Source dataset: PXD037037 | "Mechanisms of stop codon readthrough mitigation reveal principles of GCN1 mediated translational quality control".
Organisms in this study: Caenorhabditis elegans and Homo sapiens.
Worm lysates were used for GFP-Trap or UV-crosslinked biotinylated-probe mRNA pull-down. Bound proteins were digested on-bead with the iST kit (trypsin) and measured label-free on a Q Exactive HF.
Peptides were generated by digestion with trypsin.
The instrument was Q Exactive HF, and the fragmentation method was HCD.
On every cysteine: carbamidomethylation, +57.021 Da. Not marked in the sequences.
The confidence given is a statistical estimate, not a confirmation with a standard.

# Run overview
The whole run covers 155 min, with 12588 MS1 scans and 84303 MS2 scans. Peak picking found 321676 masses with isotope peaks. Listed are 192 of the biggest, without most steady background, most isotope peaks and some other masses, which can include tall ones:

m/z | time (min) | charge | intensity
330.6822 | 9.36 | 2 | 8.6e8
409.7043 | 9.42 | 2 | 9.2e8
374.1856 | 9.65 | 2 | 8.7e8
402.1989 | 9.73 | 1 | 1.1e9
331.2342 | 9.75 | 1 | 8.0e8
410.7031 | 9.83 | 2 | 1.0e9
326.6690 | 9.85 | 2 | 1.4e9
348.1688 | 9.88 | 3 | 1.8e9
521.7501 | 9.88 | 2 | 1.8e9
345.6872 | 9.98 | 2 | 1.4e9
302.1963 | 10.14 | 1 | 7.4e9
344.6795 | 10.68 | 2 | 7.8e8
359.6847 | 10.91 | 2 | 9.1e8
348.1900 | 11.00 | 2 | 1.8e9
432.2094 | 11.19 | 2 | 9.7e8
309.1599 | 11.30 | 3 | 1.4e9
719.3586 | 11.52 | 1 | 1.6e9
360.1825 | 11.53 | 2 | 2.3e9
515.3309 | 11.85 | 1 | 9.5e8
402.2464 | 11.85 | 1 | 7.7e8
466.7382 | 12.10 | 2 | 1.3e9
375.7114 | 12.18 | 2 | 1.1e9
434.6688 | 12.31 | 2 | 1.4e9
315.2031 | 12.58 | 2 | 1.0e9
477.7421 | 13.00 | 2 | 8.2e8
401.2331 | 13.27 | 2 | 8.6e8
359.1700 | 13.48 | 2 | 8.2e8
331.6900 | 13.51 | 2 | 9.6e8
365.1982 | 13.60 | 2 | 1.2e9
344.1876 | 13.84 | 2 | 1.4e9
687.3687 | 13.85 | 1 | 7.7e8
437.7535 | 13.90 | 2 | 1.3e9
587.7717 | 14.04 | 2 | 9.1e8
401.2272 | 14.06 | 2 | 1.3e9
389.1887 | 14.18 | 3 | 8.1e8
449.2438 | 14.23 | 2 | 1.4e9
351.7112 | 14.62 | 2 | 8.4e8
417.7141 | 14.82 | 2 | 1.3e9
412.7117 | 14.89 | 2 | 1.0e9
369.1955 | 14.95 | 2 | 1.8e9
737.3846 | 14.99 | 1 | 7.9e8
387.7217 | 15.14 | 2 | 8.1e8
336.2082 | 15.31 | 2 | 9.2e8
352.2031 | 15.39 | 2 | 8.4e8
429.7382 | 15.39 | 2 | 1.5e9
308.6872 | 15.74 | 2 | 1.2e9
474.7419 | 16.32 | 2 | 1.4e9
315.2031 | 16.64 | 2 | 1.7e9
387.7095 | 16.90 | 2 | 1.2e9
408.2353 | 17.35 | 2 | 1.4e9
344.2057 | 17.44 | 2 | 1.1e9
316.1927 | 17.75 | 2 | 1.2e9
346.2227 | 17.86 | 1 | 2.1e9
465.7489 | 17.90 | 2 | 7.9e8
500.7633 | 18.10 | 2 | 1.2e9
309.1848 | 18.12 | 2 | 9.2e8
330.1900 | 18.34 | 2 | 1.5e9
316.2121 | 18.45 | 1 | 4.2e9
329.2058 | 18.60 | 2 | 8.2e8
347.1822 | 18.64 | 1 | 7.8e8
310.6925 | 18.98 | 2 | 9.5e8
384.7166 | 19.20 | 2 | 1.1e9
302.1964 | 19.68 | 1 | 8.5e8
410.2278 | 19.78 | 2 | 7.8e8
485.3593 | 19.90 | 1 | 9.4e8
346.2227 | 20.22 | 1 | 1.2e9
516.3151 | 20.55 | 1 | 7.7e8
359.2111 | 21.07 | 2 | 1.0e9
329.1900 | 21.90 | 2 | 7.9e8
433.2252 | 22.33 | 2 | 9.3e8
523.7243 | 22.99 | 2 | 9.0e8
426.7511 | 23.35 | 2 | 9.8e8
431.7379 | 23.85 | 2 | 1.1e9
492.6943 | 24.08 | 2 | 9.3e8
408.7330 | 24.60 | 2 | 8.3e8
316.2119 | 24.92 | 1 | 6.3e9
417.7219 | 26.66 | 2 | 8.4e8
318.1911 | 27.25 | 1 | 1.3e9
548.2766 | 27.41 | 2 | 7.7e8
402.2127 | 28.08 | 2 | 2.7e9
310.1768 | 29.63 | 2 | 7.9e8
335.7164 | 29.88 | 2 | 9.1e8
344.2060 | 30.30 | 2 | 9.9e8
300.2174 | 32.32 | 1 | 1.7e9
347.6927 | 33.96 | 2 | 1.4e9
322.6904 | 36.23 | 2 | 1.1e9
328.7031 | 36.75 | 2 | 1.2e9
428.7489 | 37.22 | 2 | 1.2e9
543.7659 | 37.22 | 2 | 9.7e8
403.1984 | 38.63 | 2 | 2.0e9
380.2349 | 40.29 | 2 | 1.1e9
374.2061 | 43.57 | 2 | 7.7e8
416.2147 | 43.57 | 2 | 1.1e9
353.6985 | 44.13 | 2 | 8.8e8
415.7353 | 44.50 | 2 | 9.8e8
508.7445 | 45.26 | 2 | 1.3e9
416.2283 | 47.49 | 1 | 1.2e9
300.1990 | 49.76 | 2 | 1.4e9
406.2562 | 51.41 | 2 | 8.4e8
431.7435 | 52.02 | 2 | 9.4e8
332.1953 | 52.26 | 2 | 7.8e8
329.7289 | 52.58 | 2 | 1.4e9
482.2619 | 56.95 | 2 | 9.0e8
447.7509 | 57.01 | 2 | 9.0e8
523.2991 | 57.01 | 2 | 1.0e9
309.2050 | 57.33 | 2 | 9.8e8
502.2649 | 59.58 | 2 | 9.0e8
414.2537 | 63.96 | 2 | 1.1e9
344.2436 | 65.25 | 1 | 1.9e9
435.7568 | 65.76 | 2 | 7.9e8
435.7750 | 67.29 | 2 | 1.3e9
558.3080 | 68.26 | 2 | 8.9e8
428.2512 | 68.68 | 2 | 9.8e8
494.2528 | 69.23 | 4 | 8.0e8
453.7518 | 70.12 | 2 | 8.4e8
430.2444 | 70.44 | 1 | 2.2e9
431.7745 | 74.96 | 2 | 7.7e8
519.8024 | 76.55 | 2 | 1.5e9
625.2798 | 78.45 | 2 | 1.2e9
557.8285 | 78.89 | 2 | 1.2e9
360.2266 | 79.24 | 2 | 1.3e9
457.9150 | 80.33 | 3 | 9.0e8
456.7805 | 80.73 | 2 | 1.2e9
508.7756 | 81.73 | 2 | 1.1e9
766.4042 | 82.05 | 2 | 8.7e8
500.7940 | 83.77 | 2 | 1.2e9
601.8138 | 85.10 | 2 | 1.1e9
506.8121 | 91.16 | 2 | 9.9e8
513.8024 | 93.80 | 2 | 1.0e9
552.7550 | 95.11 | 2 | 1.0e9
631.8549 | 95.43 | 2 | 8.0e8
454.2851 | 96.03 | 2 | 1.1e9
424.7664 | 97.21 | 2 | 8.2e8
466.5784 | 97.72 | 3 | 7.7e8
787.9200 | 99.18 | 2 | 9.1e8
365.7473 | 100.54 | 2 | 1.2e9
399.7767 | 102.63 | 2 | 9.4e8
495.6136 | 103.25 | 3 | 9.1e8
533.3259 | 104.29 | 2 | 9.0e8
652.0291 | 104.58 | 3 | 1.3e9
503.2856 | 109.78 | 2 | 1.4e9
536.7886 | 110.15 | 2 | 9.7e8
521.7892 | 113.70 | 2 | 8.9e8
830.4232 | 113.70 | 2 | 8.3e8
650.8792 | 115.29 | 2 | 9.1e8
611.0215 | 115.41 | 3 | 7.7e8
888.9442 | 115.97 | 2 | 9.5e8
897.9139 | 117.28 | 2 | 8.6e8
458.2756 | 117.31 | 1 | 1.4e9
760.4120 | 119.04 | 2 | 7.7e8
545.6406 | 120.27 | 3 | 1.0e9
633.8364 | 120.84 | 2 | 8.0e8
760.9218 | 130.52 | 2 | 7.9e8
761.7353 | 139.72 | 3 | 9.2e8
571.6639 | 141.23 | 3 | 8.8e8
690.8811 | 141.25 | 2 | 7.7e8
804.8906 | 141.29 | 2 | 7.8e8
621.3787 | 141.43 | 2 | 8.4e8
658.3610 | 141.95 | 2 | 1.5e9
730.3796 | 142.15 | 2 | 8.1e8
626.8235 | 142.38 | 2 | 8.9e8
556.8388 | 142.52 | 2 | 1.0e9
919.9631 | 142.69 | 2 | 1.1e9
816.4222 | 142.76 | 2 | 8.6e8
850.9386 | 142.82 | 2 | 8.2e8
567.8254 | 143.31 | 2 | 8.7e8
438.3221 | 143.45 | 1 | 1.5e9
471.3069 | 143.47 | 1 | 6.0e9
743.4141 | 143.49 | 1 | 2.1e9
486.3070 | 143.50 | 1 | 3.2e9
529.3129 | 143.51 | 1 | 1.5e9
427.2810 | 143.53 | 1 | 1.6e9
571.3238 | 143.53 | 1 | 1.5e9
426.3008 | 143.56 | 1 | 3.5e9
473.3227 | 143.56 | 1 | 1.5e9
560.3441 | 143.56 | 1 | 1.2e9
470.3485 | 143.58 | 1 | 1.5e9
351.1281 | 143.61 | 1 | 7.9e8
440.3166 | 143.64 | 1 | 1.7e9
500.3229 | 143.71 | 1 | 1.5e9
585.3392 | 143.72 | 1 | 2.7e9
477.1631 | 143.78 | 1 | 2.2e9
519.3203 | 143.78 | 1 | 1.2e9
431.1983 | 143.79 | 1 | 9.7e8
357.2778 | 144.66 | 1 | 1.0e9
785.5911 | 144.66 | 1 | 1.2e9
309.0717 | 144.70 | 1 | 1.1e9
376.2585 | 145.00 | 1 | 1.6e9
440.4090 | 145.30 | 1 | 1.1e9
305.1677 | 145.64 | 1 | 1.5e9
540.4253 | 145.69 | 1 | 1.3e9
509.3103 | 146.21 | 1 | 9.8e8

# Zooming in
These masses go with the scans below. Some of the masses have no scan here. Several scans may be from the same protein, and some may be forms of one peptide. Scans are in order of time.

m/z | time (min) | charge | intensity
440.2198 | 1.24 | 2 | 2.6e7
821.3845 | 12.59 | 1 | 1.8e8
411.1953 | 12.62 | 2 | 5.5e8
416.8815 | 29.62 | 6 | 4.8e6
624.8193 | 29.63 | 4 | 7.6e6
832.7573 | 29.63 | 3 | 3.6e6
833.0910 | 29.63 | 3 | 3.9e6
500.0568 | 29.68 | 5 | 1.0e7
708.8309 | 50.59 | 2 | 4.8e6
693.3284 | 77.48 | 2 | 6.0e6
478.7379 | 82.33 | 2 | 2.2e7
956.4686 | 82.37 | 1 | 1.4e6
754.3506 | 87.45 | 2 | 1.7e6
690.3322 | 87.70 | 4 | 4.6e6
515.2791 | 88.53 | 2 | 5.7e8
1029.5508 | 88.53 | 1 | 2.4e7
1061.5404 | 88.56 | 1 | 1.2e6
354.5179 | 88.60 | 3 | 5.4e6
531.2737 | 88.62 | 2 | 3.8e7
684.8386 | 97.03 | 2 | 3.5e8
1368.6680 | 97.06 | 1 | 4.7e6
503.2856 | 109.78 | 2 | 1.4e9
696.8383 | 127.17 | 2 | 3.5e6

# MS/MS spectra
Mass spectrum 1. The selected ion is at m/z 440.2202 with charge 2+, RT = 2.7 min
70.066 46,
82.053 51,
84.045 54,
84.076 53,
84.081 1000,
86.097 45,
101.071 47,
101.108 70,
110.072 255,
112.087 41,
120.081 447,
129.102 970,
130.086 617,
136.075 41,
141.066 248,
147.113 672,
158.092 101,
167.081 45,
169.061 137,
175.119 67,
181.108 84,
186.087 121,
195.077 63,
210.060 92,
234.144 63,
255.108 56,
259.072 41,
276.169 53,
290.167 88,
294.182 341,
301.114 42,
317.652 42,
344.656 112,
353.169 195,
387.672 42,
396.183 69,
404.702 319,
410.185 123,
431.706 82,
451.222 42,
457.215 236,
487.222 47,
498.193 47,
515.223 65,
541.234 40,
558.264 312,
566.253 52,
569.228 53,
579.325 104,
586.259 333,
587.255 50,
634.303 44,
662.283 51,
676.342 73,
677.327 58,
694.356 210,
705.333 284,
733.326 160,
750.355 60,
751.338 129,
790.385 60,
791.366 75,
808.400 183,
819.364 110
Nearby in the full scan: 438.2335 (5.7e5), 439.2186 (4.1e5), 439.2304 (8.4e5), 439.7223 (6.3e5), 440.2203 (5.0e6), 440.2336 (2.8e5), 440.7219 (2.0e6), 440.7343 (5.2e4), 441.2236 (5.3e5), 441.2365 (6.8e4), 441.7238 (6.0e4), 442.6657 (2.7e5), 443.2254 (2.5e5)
Matches:
1) ANDREFK | 0.99
Source protein: ADP/ATP translocase (ant-1.1, O45865)
Fragment annotation: 84.081: imm. K-NH3, 129.102: y1-H2O, 147.113: y1, 130.086: y1-NH3, 120.081: imm. F, 294.182: y2, 586.259: b5, 404.702: y6 2+, 558.264: a5, 705.333: a6, 457.215: b4, 694.356: y5, 808.400: y6, 733.326: b6, 169.061: b2-NH3, 186.087: b2, 579.325: y4, 158.092: a2, 290.167: y4 2+, 431.706: precursor-NH3 2+, 791.366: y6-NH3, 676.342: y5-H2O, 101.108: imm. K, 396.183: y6-NH3 2+, 515.223: internal NDRE, 790.385: y6-H2O, 677.327: y5-NH3, 84.045: imm. E-H2O, 569.228: b5-NH3, 276.169: y2-H2O, 301.114: b3, 112.087: imm. R-NH3

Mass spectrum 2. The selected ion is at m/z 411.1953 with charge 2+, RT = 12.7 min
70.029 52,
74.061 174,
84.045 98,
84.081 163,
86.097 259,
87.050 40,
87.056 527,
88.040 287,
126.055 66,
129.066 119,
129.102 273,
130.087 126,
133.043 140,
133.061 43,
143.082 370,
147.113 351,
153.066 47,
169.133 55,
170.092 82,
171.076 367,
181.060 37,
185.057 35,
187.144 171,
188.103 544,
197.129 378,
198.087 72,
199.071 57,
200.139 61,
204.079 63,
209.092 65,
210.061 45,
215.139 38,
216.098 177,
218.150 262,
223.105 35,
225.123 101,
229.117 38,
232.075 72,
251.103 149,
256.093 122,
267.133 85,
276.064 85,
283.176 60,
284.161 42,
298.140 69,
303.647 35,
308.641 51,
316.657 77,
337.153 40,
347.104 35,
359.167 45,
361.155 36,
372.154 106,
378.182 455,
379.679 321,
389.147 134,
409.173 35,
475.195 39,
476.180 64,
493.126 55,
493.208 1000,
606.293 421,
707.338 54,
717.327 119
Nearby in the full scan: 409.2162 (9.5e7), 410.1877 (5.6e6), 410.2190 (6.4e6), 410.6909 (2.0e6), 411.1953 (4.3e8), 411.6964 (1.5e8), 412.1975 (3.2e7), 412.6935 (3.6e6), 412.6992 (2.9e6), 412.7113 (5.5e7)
Matches:
1) NTLDCAK | 0.99
Source protein: ADP/ATP translocase (ant-1.1, O45865)
Fragment annotation: 493.208: y4, 188.103: a2, 87.056: a1, 378.182: y3, 606.293: y5, 197.129: internal TL-H2O, 147.113: y1, 88.040: imm. D, 129.102: y1-H2O, 218.150: y2, 86.097: imm. L/I, 216.098: b2, 74.061: imm. T, 187.144: internal TL-CO, 84.081: imm. K-NH3, 133.043: imm. C(cam), 389.147: internal LDC, 130.087: y1-NH3, 276.064: internal DC, 198.087: b2-H2O, 232.075: internal CA, 476.180: y4-NH3, 204.079: internal CA-CO, 200.139: y2-H2O, 199.071: b2-NH3, 707.338: y6, 475.195: y4-H2O, 229.117: internal LD, 215.139: internal TL, 361.155: y3-NH3, 347.104: internal DCA, 303.647: y5 2+

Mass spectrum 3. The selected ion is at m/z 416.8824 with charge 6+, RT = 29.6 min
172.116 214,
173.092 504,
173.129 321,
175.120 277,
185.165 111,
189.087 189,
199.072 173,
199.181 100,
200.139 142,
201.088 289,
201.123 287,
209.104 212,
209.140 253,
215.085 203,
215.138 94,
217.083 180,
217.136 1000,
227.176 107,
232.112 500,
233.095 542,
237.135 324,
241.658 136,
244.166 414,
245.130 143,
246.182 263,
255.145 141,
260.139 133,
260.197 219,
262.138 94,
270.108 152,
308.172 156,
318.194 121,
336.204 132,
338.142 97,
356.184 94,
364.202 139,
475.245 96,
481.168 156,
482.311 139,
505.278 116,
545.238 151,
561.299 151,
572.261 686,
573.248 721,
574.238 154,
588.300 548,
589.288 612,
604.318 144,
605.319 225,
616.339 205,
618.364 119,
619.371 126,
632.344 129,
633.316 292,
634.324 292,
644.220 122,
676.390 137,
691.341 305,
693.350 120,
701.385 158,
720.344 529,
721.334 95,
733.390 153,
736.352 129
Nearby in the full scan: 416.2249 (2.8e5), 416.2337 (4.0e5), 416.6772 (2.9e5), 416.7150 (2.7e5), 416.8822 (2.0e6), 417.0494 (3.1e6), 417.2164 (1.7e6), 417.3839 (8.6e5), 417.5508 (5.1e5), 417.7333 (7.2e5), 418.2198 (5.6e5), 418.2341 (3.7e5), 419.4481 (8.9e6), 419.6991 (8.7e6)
Matches:
1) AAESAEAHVVHATEHHTVHHVVK | 0.60
Source protein: Major facilitator superfamily (MFS) profile domain-containing protein (mct-2, Q9UAT3), if the peptide is right
Fragment annotation: 173.129: y3 2+, 246.182: y2, 482.311: y4, 241.658: y4 2+, 619.371: y5

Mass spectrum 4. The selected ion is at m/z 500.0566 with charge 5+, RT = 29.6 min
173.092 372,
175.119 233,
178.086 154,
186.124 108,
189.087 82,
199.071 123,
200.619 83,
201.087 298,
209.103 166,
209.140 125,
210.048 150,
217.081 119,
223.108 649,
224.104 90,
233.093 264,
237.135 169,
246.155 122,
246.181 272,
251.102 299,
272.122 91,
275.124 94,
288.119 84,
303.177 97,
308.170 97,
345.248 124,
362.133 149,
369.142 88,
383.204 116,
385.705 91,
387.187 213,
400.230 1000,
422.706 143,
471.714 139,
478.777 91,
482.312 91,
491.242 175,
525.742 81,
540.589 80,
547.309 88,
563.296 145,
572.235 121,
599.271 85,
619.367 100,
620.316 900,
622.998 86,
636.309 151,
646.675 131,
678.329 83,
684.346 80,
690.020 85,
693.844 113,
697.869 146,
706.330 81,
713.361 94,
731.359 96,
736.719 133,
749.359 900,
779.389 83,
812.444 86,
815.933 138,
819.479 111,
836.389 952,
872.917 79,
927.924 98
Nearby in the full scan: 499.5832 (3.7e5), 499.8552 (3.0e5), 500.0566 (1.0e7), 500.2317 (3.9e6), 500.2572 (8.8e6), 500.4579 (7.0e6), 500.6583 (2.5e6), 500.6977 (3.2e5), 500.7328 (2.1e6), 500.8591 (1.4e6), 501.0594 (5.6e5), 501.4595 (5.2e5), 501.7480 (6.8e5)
Matches:
1) AAESAEAHVVHATEHHTVHHVVK | 0.90
Source protein: Major facilitator superfamily (MFS) profile domain-containing protein (mct-2, Q9UAT3)
Fragment annotation: 246.181: y2, 697.869: y12 2+, 815.933: y14 2+, 646.675: y17 3+, 345.248: y3, 819.479: y7, 619.367: y5, 713.361: y19 3+, 272.122: b3, 478.777: y8 2+, 482.312: y4, 547.309: y9 2+, 622.998: y16 3+

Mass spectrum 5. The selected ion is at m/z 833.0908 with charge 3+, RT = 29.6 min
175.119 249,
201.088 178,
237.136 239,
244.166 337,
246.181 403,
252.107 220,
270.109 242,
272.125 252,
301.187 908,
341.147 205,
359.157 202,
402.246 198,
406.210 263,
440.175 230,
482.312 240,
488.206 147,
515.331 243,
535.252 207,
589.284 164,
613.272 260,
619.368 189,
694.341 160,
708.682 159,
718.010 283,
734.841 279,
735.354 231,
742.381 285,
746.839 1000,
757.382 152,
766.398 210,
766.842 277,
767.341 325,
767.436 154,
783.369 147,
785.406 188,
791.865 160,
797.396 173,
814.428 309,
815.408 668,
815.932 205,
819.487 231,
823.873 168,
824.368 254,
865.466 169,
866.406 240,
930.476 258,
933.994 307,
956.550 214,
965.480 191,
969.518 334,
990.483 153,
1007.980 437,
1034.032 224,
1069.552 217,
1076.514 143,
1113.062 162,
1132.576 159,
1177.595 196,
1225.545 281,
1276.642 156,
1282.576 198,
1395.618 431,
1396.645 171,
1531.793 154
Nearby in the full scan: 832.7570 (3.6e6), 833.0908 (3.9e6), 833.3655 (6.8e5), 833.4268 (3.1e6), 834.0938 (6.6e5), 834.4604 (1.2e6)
Matches:
1) AAESAEAHVVHATEHHTVHHVVK via the M+1 peak | 0.99
Source protein: Major facilitator superfamily (MFS) profile domain-containing protein (mct-2, Q9UAT3)
Fragment annotation: 1007.980: b19 2+, 246.181: y2, 969.518: y17 2+, 767.341: b8, 933.994: y16 2+, 742.381: y20 3+, 272.125: b3, 866.406: b9, 482.312: y4, 819.487: y7, 1034.032: y18 2+, 1069.552: y19 2+, 956.550: y8, 766.398: y13 2+, 815.932: y14 2+, 341.147: b4-H2O, 359.157: b4, 1177.595: y21 2+, 965.480: b10, 619.368: y5, 865.466: y15 2+, 1113.062: y20 2+, 1531.793: y13, 1076.514: b20 2+

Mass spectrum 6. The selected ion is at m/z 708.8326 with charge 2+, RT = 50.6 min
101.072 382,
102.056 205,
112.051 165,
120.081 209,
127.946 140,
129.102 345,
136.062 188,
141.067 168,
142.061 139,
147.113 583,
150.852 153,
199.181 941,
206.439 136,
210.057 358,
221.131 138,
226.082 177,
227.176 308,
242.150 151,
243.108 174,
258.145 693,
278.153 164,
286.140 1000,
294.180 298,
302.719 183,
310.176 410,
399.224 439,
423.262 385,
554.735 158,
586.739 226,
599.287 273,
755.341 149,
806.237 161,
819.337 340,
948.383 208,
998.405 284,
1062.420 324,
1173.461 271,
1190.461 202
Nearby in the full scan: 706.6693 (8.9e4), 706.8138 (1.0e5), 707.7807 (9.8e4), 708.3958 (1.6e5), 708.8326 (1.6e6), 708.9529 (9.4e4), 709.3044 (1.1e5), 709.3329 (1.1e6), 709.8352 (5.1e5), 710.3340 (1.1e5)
Matches:
1) IIQNEGM[Dioxidation]SAM[Oxidation]FK | 0.90
Source protein: ADP/ATP translocase (ant-1.1, O45865)
Fragment annotation: 199.181: a2, 147.113: y1, 101.072: imm. Q, 129.102: y1-H2O, 819.337: y7, 1062.420: y9, 227.176: b2, 294.180: y2, 599.287: y5, 1173.461: y10-NH3, 586.739: y10-H2O 2+, 120.081: imm. F, 948.383: y8, 102.056: imm. E, 755.341: y7-CH4SO

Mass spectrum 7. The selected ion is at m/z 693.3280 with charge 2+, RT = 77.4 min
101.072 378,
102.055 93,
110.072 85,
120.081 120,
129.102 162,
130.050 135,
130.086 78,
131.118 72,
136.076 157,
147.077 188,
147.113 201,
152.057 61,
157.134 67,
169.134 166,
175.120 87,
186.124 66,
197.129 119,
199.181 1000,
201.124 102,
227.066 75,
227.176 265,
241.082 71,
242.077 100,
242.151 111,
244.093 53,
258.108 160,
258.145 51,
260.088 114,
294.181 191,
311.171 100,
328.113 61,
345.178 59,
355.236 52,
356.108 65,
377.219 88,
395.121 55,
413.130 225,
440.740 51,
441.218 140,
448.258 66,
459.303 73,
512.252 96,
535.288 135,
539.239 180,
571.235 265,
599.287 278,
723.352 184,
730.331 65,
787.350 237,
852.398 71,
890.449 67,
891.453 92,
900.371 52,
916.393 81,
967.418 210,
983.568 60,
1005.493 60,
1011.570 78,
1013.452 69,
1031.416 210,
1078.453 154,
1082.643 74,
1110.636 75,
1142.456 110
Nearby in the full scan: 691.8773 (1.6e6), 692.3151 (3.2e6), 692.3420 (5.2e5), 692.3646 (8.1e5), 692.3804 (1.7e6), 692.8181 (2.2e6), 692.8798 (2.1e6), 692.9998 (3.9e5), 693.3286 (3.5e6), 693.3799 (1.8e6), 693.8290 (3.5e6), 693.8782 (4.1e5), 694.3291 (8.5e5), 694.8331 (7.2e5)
Relative to scan 6, the neutral mass is about 31.01 Da lighter. The peaks in common include that scan's b2, y1, y2 and y5. Moved by the same mass: scan 6's y9 to 1031.416.
Matches:
1) IIQN[Deamidated]EGMSAM[Oxidation]FK | 0.99
Source protein: ADP/ATP translocase (ant-1.1, O45865)
Fragment annotation: 199.181: a2, 101.072: imm. Q, 599.287: y5, 571.235: y10-H2O 2+, 227.176: b2, 1031.416: y9, 967.418: y9-CH4SO, 147.113: y1, 294.181: y2, 723.352: y7-CH4SO, 129.102: y1-H2O, 441.218: y3, 535.288: y5-CH4SO, 120.081: imm. F, 242.151: internal IQ, 1142.456: y10-NH3, 512.252: y4, 102.055: imm. E, 377.219: y3-CH4SO, 916.393: y8, 130.086: y1-NH3, 852.398: y8-CH4SO, 448.258: y4-CH4SO, 730.331: y6, 244.093: internal QN[Deamidated], 355.236: b3

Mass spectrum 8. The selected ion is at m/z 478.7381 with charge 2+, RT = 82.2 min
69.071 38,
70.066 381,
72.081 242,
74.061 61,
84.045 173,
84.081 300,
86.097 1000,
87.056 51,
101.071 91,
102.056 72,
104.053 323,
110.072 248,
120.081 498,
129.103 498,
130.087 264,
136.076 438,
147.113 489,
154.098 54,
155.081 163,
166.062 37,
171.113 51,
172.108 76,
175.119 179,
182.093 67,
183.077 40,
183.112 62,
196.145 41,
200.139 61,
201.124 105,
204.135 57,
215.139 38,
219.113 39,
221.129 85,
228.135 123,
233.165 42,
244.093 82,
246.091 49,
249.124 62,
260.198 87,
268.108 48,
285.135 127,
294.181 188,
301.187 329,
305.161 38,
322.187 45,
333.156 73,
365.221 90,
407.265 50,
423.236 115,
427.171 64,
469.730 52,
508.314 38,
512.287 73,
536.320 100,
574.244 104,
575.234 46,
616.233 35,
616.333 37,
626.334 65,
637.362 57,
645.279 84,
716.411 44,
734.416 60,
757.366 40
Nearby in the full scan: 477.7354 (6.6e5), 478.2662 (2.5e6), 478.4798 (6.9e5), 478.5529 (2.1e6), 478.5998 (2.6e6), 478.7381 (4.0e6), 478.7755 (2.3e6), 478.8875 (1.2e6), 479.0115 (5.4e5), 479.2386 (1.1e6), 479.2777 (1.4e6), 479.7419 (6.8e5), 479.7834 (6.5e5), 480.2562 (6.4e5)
Matches:
1) QAMNFAFK | 0.99
Source protein: ADP/ATP translocase (ant-1.1, O45865)
Fragment annotation: 120.081: imm. F, 129.103: y1-H2O, 147.113: y1, 104.053: imm. M, 84.081: imm. K-NH3, 130.087: y1-NH3, 294.181: y2, 84.045: imm. Q-NH3, 574.244: b5-H2O, 101.071: a1, 365.221: y3, 645.279: b6-H2O, 172.108: a2, 512.287: y4, 333.156: internal NFA, 182.093: b2-H2O, 626.334: y5, 427.171: b4-H2O, 469.730: precursor-H2O 2+, 87.056: imm. N, 575.234: b5-NH3, 757.366: y6, 183.077: b2-NH3, 305.161: y5-NH3 2+

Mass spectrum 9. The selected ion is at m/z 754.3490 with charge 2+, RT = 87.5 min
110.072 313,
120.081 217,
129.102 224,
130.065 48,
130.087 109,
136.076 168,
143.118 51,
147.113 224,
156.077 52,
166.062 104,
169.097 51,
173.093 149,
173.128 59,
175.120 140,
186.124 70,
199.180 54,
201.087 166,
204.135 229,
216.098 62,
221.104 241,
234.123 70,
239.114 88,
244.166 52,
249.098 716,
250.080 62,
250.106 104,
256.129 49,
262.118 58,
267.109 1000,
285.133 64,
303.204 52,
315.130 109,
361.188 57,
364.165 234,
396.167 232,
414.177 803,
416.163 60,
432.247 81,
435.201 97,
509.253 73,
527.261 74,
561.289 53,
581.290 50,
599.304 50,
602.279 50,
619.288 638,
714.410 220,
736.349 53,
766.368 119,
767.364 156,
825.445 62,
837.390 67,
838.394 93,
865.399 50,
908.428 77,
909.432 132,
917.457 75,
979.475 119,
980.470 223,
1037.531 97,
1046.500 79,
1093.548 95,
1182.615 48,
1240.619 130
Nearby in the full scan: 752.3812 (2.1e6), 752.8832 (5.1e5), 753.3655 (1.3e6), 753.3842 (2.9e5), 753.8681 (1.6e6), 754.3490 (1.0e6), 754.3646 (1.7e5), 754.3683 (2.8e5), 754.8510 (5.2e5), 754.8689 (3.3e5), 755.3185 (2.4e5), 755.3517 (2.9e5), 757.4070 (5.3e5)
Matches:
1) AENFEEQVEEVGK | 0.99
Source protein: Major facilitator superfamily (MFS) profile domain-containing protein (mct-2, Q9UAT3)
Fragment annotation: 204.135: y2, 129.102: y1-H2O, 147.113: y1, 120.081: imm. F, 201.087: b2, 173.093: a2, 130.087: y1-NH3, 315.130: b3, 432.247: y4, 1046.500: y9, 917.457: y8, 186.124: y2-H2O, 561.289: y5, 303.204: y3

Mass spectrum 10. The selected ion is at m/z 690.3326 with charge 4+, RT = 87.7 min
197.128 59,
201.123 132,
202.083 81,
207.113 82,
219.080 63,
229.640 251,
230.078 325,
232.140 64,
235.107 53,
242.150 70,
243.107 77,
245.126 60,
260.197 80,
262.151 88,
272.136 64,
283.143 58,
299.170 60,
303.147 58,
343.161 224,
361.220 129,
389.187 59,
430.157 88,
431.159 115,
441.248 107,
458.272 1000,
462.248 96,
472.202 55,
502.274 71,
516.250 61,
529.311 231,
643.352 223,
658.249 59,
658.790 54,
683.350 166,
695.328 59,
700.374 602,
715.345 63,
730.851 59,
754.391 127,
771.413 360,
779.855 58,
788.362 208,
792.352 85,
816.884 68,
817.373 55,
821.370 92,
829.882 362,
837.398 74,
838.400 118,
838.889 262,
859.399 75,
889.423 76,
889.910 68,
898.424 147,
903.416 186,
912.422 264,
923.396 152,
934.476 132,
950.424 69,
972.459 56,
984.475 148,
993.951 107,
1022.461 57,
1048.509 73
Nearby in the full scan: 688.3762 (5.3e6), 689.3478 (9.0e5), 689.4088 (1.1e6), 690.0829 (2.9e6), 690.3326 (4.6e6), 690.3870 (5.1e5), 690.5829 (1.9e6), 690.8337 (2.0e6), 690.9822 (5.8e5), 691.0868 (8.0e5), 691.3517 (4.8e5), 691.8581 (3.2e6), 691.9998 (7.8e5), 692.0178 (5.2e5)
Matches:
1) NDLEELNRPGHNADTFYAGNAPVSR via the M+1 peak | 0.99
Source protein: Major facilitator superfamily (MFS) profile domain-containing protein (mct-2, Q9UAT3)
Fragment annotation: 458.272: y4, 700.374: y7, 829.882: b15-H2O 2+, 771.413: y8, 230.078: b2, 912.422: b16 2+, 838.889: b15 2+, 229.640: y4 2+, 529.311: y5, 343.161: b3, 643.352: y6, 788.362: b14 2+, 903.416: b16-H2O 2+, 683.350: y7-NH3, 984.475: b8, 934.476: y9, 361.220: y3, 754.391: y8-NH3, 441.248: y4-NH3, 993.951: b17 2+, 262.151: y2, 207.113: internal YA-CO, 202.083: a2, 243.107: internal AGN, 245.126: y2-NH3, 695.328: b12 2+, 730.851: b13 2+, 197.128: internal PV, 283.143: internal NAP, 779.855: b14-NH3 2+, 472.202: b4, 235.107: internal YA

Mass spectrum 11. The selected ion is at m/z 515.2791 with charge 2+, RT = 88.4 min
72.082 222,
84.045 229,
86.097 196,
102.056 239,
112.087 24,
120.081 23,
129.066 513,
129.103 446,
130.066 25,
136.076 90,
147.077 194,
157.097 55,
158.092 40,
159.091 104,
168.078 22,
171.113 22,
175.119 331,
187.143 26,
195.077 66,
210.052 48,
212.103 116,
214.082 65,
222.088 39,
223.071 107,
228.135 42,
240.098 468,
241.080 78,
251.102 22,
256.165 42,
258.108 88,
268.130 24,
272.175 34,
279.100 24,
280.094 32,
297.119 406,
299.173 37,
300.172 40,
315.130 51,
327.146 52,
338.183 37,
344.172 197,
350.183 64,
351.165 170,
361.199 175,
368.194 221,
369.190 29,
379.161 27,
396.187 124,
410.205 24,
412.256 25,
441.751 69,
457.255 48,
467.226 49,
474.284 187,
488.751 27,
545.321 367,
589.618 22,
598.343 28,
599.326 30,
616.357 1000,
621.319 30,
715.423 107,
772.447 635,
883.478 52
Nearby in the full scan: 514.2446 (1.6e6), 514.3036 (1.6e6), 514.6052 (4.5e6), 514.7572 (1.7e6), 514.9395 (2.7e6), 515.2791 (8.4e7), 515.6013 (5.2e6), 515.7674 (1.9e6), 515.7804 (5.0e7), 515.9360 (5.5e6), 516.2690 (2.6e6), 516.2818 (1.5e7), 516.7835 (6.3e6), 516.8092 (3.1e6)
Matches:
1) EQGVAALWR | 0.99
Source protein: ADP/ATP translocase (ant-1.1, O45865)
Fragment annotation: 616.357: y5, 772.447: y7, 240.098: b2-H2O, 129.103: internal GV-CO, 297.119: b3-H2O, 545.321: y4, 175.119: y1, 102.056: a1, 84.045: imm. E-H2O, 72.082: imm. V, 344.172: y2-NH3, 86.097: imm. L/I, 474.284: y3, 361.199: y2, 396.187: b4-H2O, 715.423: y6, 159.091: imm. W, 258.108: b2, 241.080: b2-NH3, 157.097: internal GV, 883.478: y8-NH3, 315.130: b3, 467.226: b5-H2O, 457.255: y3-NH3, 228.135: internal GVA, 256.165: internal AAL, 158.092: y1-NH3, 300.172: y5-NH3 2+, 299.173: internal GVAA, 599.326: y5-NH3, 112.087: imm. R-NH3, 171.113: internal VA

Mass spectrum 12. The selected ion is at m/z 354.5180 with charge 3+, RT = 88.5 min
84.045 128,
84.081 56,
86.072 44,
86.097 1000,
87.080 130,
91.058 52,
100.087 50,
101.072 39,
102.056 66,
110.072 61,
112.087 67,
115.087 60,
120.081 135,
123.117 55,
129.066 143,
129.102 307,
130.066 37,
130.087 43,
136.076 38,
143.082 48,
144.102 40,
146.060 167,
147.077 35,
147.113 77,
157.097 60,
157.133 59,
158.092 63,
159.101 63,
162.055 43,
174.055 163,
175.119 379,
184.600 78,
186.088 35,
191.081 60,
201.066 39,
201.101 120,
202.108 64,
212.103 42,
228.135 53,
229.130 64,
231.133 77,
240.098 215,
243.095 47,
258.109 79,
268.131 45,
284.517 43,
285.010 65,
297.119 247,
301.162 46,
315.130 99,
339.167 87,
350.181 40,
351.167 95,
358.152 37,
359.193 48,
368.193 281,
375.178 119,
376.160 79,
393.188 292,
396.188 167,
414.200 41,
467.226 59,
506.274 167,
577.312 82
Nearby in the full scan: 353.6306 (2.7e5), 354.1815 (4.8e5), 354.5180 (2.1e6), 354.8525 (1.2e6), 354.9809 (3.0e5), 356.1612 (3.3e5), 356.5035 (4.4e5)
Compared with scan 11, the neutral mass is about 31.99 Da heavier. The peaks in common include scan 11's b2, b3 and y1. Shifted by that mass: scan 11's y2 to 393.188, y3 to 506.274, y4 to 577.312.
Matches:
1) EQGVAALW[Dioxidation]R | 0.90
Source protein: ADP/ATP translocase (ant-1.1, O45865)
Fragment annotation: 86.097: imm. L/I, 175.119: y1, 129.102: internal GV-CO, 393.188: y2, 297.119: b3-H2O, 240.098: b2-H2O, 506.274: y3, 396.188: b4-H2O, 84.045: imm. E-H2O, 375.178: y2-H2O, 315.130: b3, 577.312: y4, 376.160: y2-NH3, 258.109: b2, 112.087: imm. R-NH3, 102.056: a1, 158.092: y1-NH3, 157.097: internal GV, 115.087: internal AA-CO, 467.226: b5-H2O, 228.135: internal GVA, 143.082: internal AA, 414.200: b4, 101.072: imm. Q, 186.088: internal QG

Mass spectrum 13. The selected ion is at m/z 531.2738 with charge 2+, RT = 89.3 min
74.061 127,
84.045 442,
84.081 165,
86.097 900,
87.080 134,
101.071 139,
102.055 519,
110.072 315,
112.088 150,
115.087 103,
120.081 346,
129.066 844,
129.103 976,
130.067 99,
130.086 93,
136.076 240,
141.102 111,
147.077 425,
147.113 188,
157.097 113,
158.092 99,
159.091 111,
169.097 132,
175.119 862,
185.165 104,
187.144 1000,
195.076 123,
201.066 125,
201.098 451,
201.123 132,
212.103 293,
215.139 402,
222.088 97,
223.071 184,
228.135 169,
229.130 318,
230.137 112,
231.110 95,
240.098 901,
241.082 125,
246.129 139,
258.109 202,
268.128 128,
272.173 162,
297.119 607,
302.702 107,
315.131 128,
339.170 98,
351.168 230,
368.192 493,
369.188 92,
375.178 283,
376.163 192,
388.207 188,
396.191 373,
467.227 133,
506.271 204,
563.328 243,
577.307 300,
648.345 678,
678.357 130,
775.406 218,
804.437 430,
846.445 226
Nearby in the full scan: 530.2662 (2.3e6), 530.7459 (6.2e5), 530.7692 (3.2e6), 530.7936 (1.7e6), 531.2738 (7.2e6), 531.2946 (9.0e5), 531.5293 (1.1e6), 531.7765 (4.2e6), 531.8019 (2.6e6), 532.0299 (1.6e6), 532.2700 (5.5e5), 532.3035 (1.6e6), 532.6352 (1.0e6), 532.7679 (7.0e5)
Same neutral mass as scan 12, at another charge. The peaks in common include that scan's b2, b3, y1, y3 and y4.
Matches:
1) EQGVAALW[Dioxidation]R | 0.90
Source protein: ADP/ATP translocase (ant-1.1, O45865)
Fragment annotation: 240.098: b2-H2O, 86.097: imm. L/I, 175.119: y1, 648.345: y5, 297.119: b3-H2O, 102.055: a1, 84.045: imm. E-H2O, 804.437: y7, 396.191: b4-H2O, 577.307: y4, 375.178: y2-H2O, 506.271: y3, 258.109: b2, 376.163: y2-NH3, 228.135: internal GVA, 112.088: imm. R-NH3, 101.071: imm. Q, 467.227: b5-H2O, 315.131: b3, 241.082: b2-NH3, 159.091: imm. W, 158.092: y1-NH3

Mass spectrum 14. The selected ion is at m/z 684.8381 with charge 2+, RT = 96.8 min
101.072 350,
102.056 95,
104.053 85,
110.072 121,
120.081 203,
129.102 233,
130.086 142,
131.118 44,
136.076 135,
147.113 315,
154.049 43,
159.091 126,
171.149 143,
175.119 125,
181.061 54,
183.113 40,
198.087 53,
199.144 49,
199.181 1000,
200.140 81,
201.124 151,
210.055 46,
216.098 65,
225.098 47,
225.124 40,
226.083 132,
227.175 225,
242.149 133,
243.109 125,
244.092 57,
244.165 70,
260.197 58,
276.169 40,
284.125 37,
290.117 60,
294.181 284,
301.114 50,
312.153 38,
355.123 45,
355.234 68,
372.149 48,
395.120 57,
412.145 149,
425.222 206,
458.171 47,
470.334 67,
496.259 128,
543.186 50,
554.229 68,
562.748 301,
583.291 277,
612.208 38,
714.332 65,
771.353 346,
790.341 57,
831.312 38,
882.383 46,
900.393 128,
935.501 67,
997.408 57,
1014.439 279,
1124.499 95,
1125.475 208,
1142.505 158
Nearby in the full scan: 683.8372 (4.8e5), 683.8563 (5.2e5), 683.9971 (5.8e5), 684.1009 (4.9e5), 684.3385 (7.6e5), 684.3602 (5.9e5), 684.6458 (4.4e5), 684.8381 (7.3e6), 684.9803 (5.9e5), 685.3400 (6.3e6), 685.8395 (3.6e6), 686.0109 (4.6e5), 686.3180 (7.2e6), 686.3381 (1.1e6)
Compared with scan 7, the neutral mass is about 16.98 Da lighter. Recurring here: scan 7's b2, b3, y1 and y2. Shifted by that mass: that scan's y9 to 1014.439.
Matches:
1) IIQNEGMSAMFK | 0.99
Source protein: ADP/ATP translocase (ant-1.1, O45865)
Fragment annotation: 199.181: a2, 101.072: imm. Q, 771.353: y7, 147.113: y1, 562.748: y10-H2O 2+, 294.181: y2, 1014.439: y9, 583.291: y5, 129.102: y1-H2O, 227.175: b2, 1125.475: y10-NH3, 425.222: y3, 120.081: imm. F, 1142.505: y10, 130.086: y1-NH3, 242.149: internal IQ, 226.083: internal NE-H2O, 496.259: y4, 900.393: y8, 243.109: internal QN, 102.056: imm. E, 104.053: imm. M, 355.234: b3, 714.332: y6, 216.098: internal NE-CO, 290.117: internal MSA, 244.092: internal NE, 997.408: y9-NH3, 301.114: internal NEG, 372.149: internal QNE, 882.383: y8-H2O, 276.169: y2-H2O

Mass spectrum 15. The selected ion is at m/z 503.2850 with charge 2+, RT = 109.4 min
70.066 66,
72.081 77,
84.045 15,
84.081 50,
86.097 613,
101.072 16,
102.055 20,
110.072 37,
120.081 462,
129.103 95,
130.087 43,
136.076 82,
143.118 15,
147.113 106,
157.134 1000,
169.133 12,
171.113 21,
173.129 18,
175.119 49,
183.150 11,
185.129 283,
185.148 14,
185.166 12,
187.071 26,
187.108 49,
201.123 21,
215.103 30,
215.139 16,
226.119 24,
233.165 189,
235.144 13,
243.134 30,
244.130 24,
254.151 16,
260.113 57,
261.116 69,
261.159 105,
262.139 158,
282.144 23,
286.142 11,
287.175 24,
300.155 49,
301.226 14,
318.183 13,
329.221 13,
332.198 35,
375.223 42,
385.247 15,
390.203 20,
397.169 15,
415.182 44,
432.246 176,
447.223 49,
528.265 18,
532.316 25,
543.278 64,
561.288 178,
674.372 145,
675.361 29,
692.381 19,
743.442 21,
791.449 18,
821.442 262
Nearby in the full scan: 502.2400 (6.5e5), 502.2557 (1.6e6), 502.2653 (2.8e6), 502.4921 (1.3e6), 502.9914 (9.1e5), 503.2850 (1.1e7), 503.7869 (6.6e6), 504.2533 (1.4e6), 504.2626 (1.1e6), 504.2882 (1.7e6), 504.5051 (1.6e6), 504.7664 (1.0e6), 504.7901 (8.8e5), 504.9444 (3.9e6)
Matches:
1) AIFLEGLDK | 0.99
Source protein: ADP/ATP translocase (ant-1.1, O45865)
Fragment annotation: 157.134: a2, 86.097: imm. L/I, 120.081: imm. F, 185.129: b2, 821.442: y7, 233.165: internal IF-CO, 561.288: y5, 432.246: y4, 262.139: y2, 674.372: y6, 147.113: y1, 261.159: internal IF, 129.103: y1-H2O, 543.278: y5-H2O, 84.081: imm. K-NH3, 447.223: internal FLEG, 300.155: internal LEG, 415.182: internal EGLD, 130.087: y1-NH3, 375.223: y3, 332.198: b3, 243.134: internal LE, 187.071: internal EG, 244.130: y2-H2O, 282.144: internal LEG-H2O, 171.113: internal GL, 102.055: imm. E, 390.203: internal FLE, 215.139: internal LE-CO, 84.045: imm. E-H2O, 143.118: internal GL-CO, 286.142: internal GLD

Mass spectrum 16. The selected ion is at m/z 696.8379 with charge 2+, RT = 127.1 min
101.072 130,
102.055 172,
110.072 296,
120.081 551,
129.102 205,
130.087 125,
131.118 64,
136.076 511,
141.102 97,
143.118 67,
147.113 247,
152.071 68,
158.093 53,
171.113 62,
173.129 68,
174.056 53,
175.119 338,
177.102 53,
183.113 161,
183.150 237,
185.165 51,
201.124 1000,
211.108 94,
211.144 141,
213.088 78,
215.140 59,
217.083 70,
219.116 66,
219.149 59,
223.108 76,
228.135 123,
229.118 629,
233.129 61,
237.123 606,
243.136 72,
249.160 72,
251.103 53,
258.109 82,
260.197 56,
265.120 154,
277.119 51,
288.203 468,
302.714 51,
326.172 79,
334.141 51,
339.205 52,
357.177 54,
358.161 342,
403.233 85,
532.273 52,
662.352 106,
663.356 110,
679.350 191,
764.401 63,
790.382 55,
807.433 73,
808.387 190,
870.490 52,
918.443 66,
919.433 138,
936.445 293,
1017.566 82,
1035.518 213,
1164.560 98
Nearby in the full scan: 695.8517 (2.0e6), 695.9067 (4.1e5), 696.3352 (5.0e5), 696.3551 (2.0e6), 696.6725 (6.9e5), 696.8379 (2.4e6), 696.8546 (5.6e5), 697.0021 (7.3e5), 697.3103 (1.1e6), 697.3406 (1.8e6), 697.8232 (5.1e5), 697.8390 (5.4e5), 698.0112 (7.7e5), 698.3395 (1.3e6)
Matches:
1) DLEVQEFEDLR | 0.99
Source protein: Suppressor of presenilin-2 (spr-2, Q18240)
Fragment annotation: 201.124: a2, 229.118: b2, 120.081: imm. F, 288.203: y2, 358.161: b3, 175.119: y1, 936.445: y7, 1035.518: y8, 679.350: y5, 808.387: y6, 102.055: imm. E, 919.433: y7-NH3, 101.072: imm. Q, 228.135: internal VQ, 1164.560: y9, 211.108: b2-H2O, 403.233: y3, 258.109: internal QE, 243.136: internal LE, 918.443: y7-H2O, 215.140: internal LE-CO, 790.382: y6-H2O, 357.177: internal EVQ, 158.093: y1-NH3, 532.273: y4, 277.119: internal EF

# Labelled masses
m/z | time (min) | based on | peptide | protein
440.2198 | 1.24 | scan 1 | ANDREFK | ant-1.1
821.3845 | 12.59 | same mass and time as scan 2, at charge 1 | NTLDCAK | ant-1.1
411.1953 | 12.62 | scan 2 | NTLDCAK | ant-1.1
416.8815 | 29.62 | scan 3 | AAESAEAHVVHATEHHTVHHVVK (uncertain) | mct-2, if the peptide is right
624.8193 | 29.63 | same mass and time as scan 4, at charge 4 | AAESAEAHVVHATEHHTVHHVVK | mct-2
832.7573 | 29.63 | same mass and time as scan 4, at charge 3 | AAESAEAHVVHATEHHTVHHVVK | mct-2
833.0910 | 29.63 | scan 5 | AAESAEAHVVHATEHHTVHHVVK via the M+1 peak | mct-2
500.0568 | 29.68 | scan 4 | AAESAEAHVVHATEHHTVHHVVK | mct-2
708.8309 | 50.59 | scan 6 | IIQNEGM[Dioxidation]SAM[Oxidation]FK | ant-1.1
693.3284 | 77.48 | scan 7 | IIQN[Deamidated]EGMSAM[Oxidation]FK | ant-1.1
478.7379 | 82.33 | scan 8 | QAMNFAFK | ant-1.1
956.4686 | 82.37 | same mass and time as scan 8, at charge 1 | QAMNFAFK | ant-1.1
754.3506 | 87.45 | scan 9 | AENFEEQVEEVGK | mct-2
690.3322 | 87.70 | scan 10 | NDLEELNRPGHNADTFYAGNAPVSR via the M+1 peak | mct-2
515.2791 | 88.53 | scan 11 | EQGVAALWR | ant-1.1
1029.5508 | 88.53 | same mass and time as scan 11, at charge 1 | EQGVAALWR | ant-1.1
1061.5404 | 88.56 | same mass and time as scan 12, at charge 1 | EQGVAALW[Dioxidation]R | ant-1.1
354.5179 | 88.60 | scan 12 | EQGVAALW[Dioxidation]R | ant-1.1
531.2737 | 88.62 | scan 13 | EQGVAALW[Dioxidation]R | ant-1.1
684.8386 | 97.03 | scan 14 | IIQNEGMSAMFK | ant-1.1
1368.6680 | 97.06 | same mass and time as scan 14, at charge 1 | IIQNEGMSAMFK | ant-1.1
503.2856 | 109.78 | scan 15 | AIFLEGLDK | ant-1.1
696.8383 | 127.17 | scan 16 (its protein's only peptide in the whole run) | DLEVQEFEDLR | spr-2 (rests on one peptide)

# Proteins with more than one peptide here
- Scans 1, 2, 6, 7, 8, 11, 12, 13, 14 and 15: 6 peptides of ADP/ATP translocase (ant-1.1, O45865). These scans cover residues 68-76, 89-96, 101-109, 152-158, 255-261 and 263-274 of its 300 residues.
- Scans 4, 5, 9 and 10: 3 peptides of Major facilitator superfamily (MFS) profile domain-containing protein (mct-2, Q9UAT3). These scans cover residues 24-36, 260-284 and 294-316 of its 544 residues. Scan 3 may belong here too.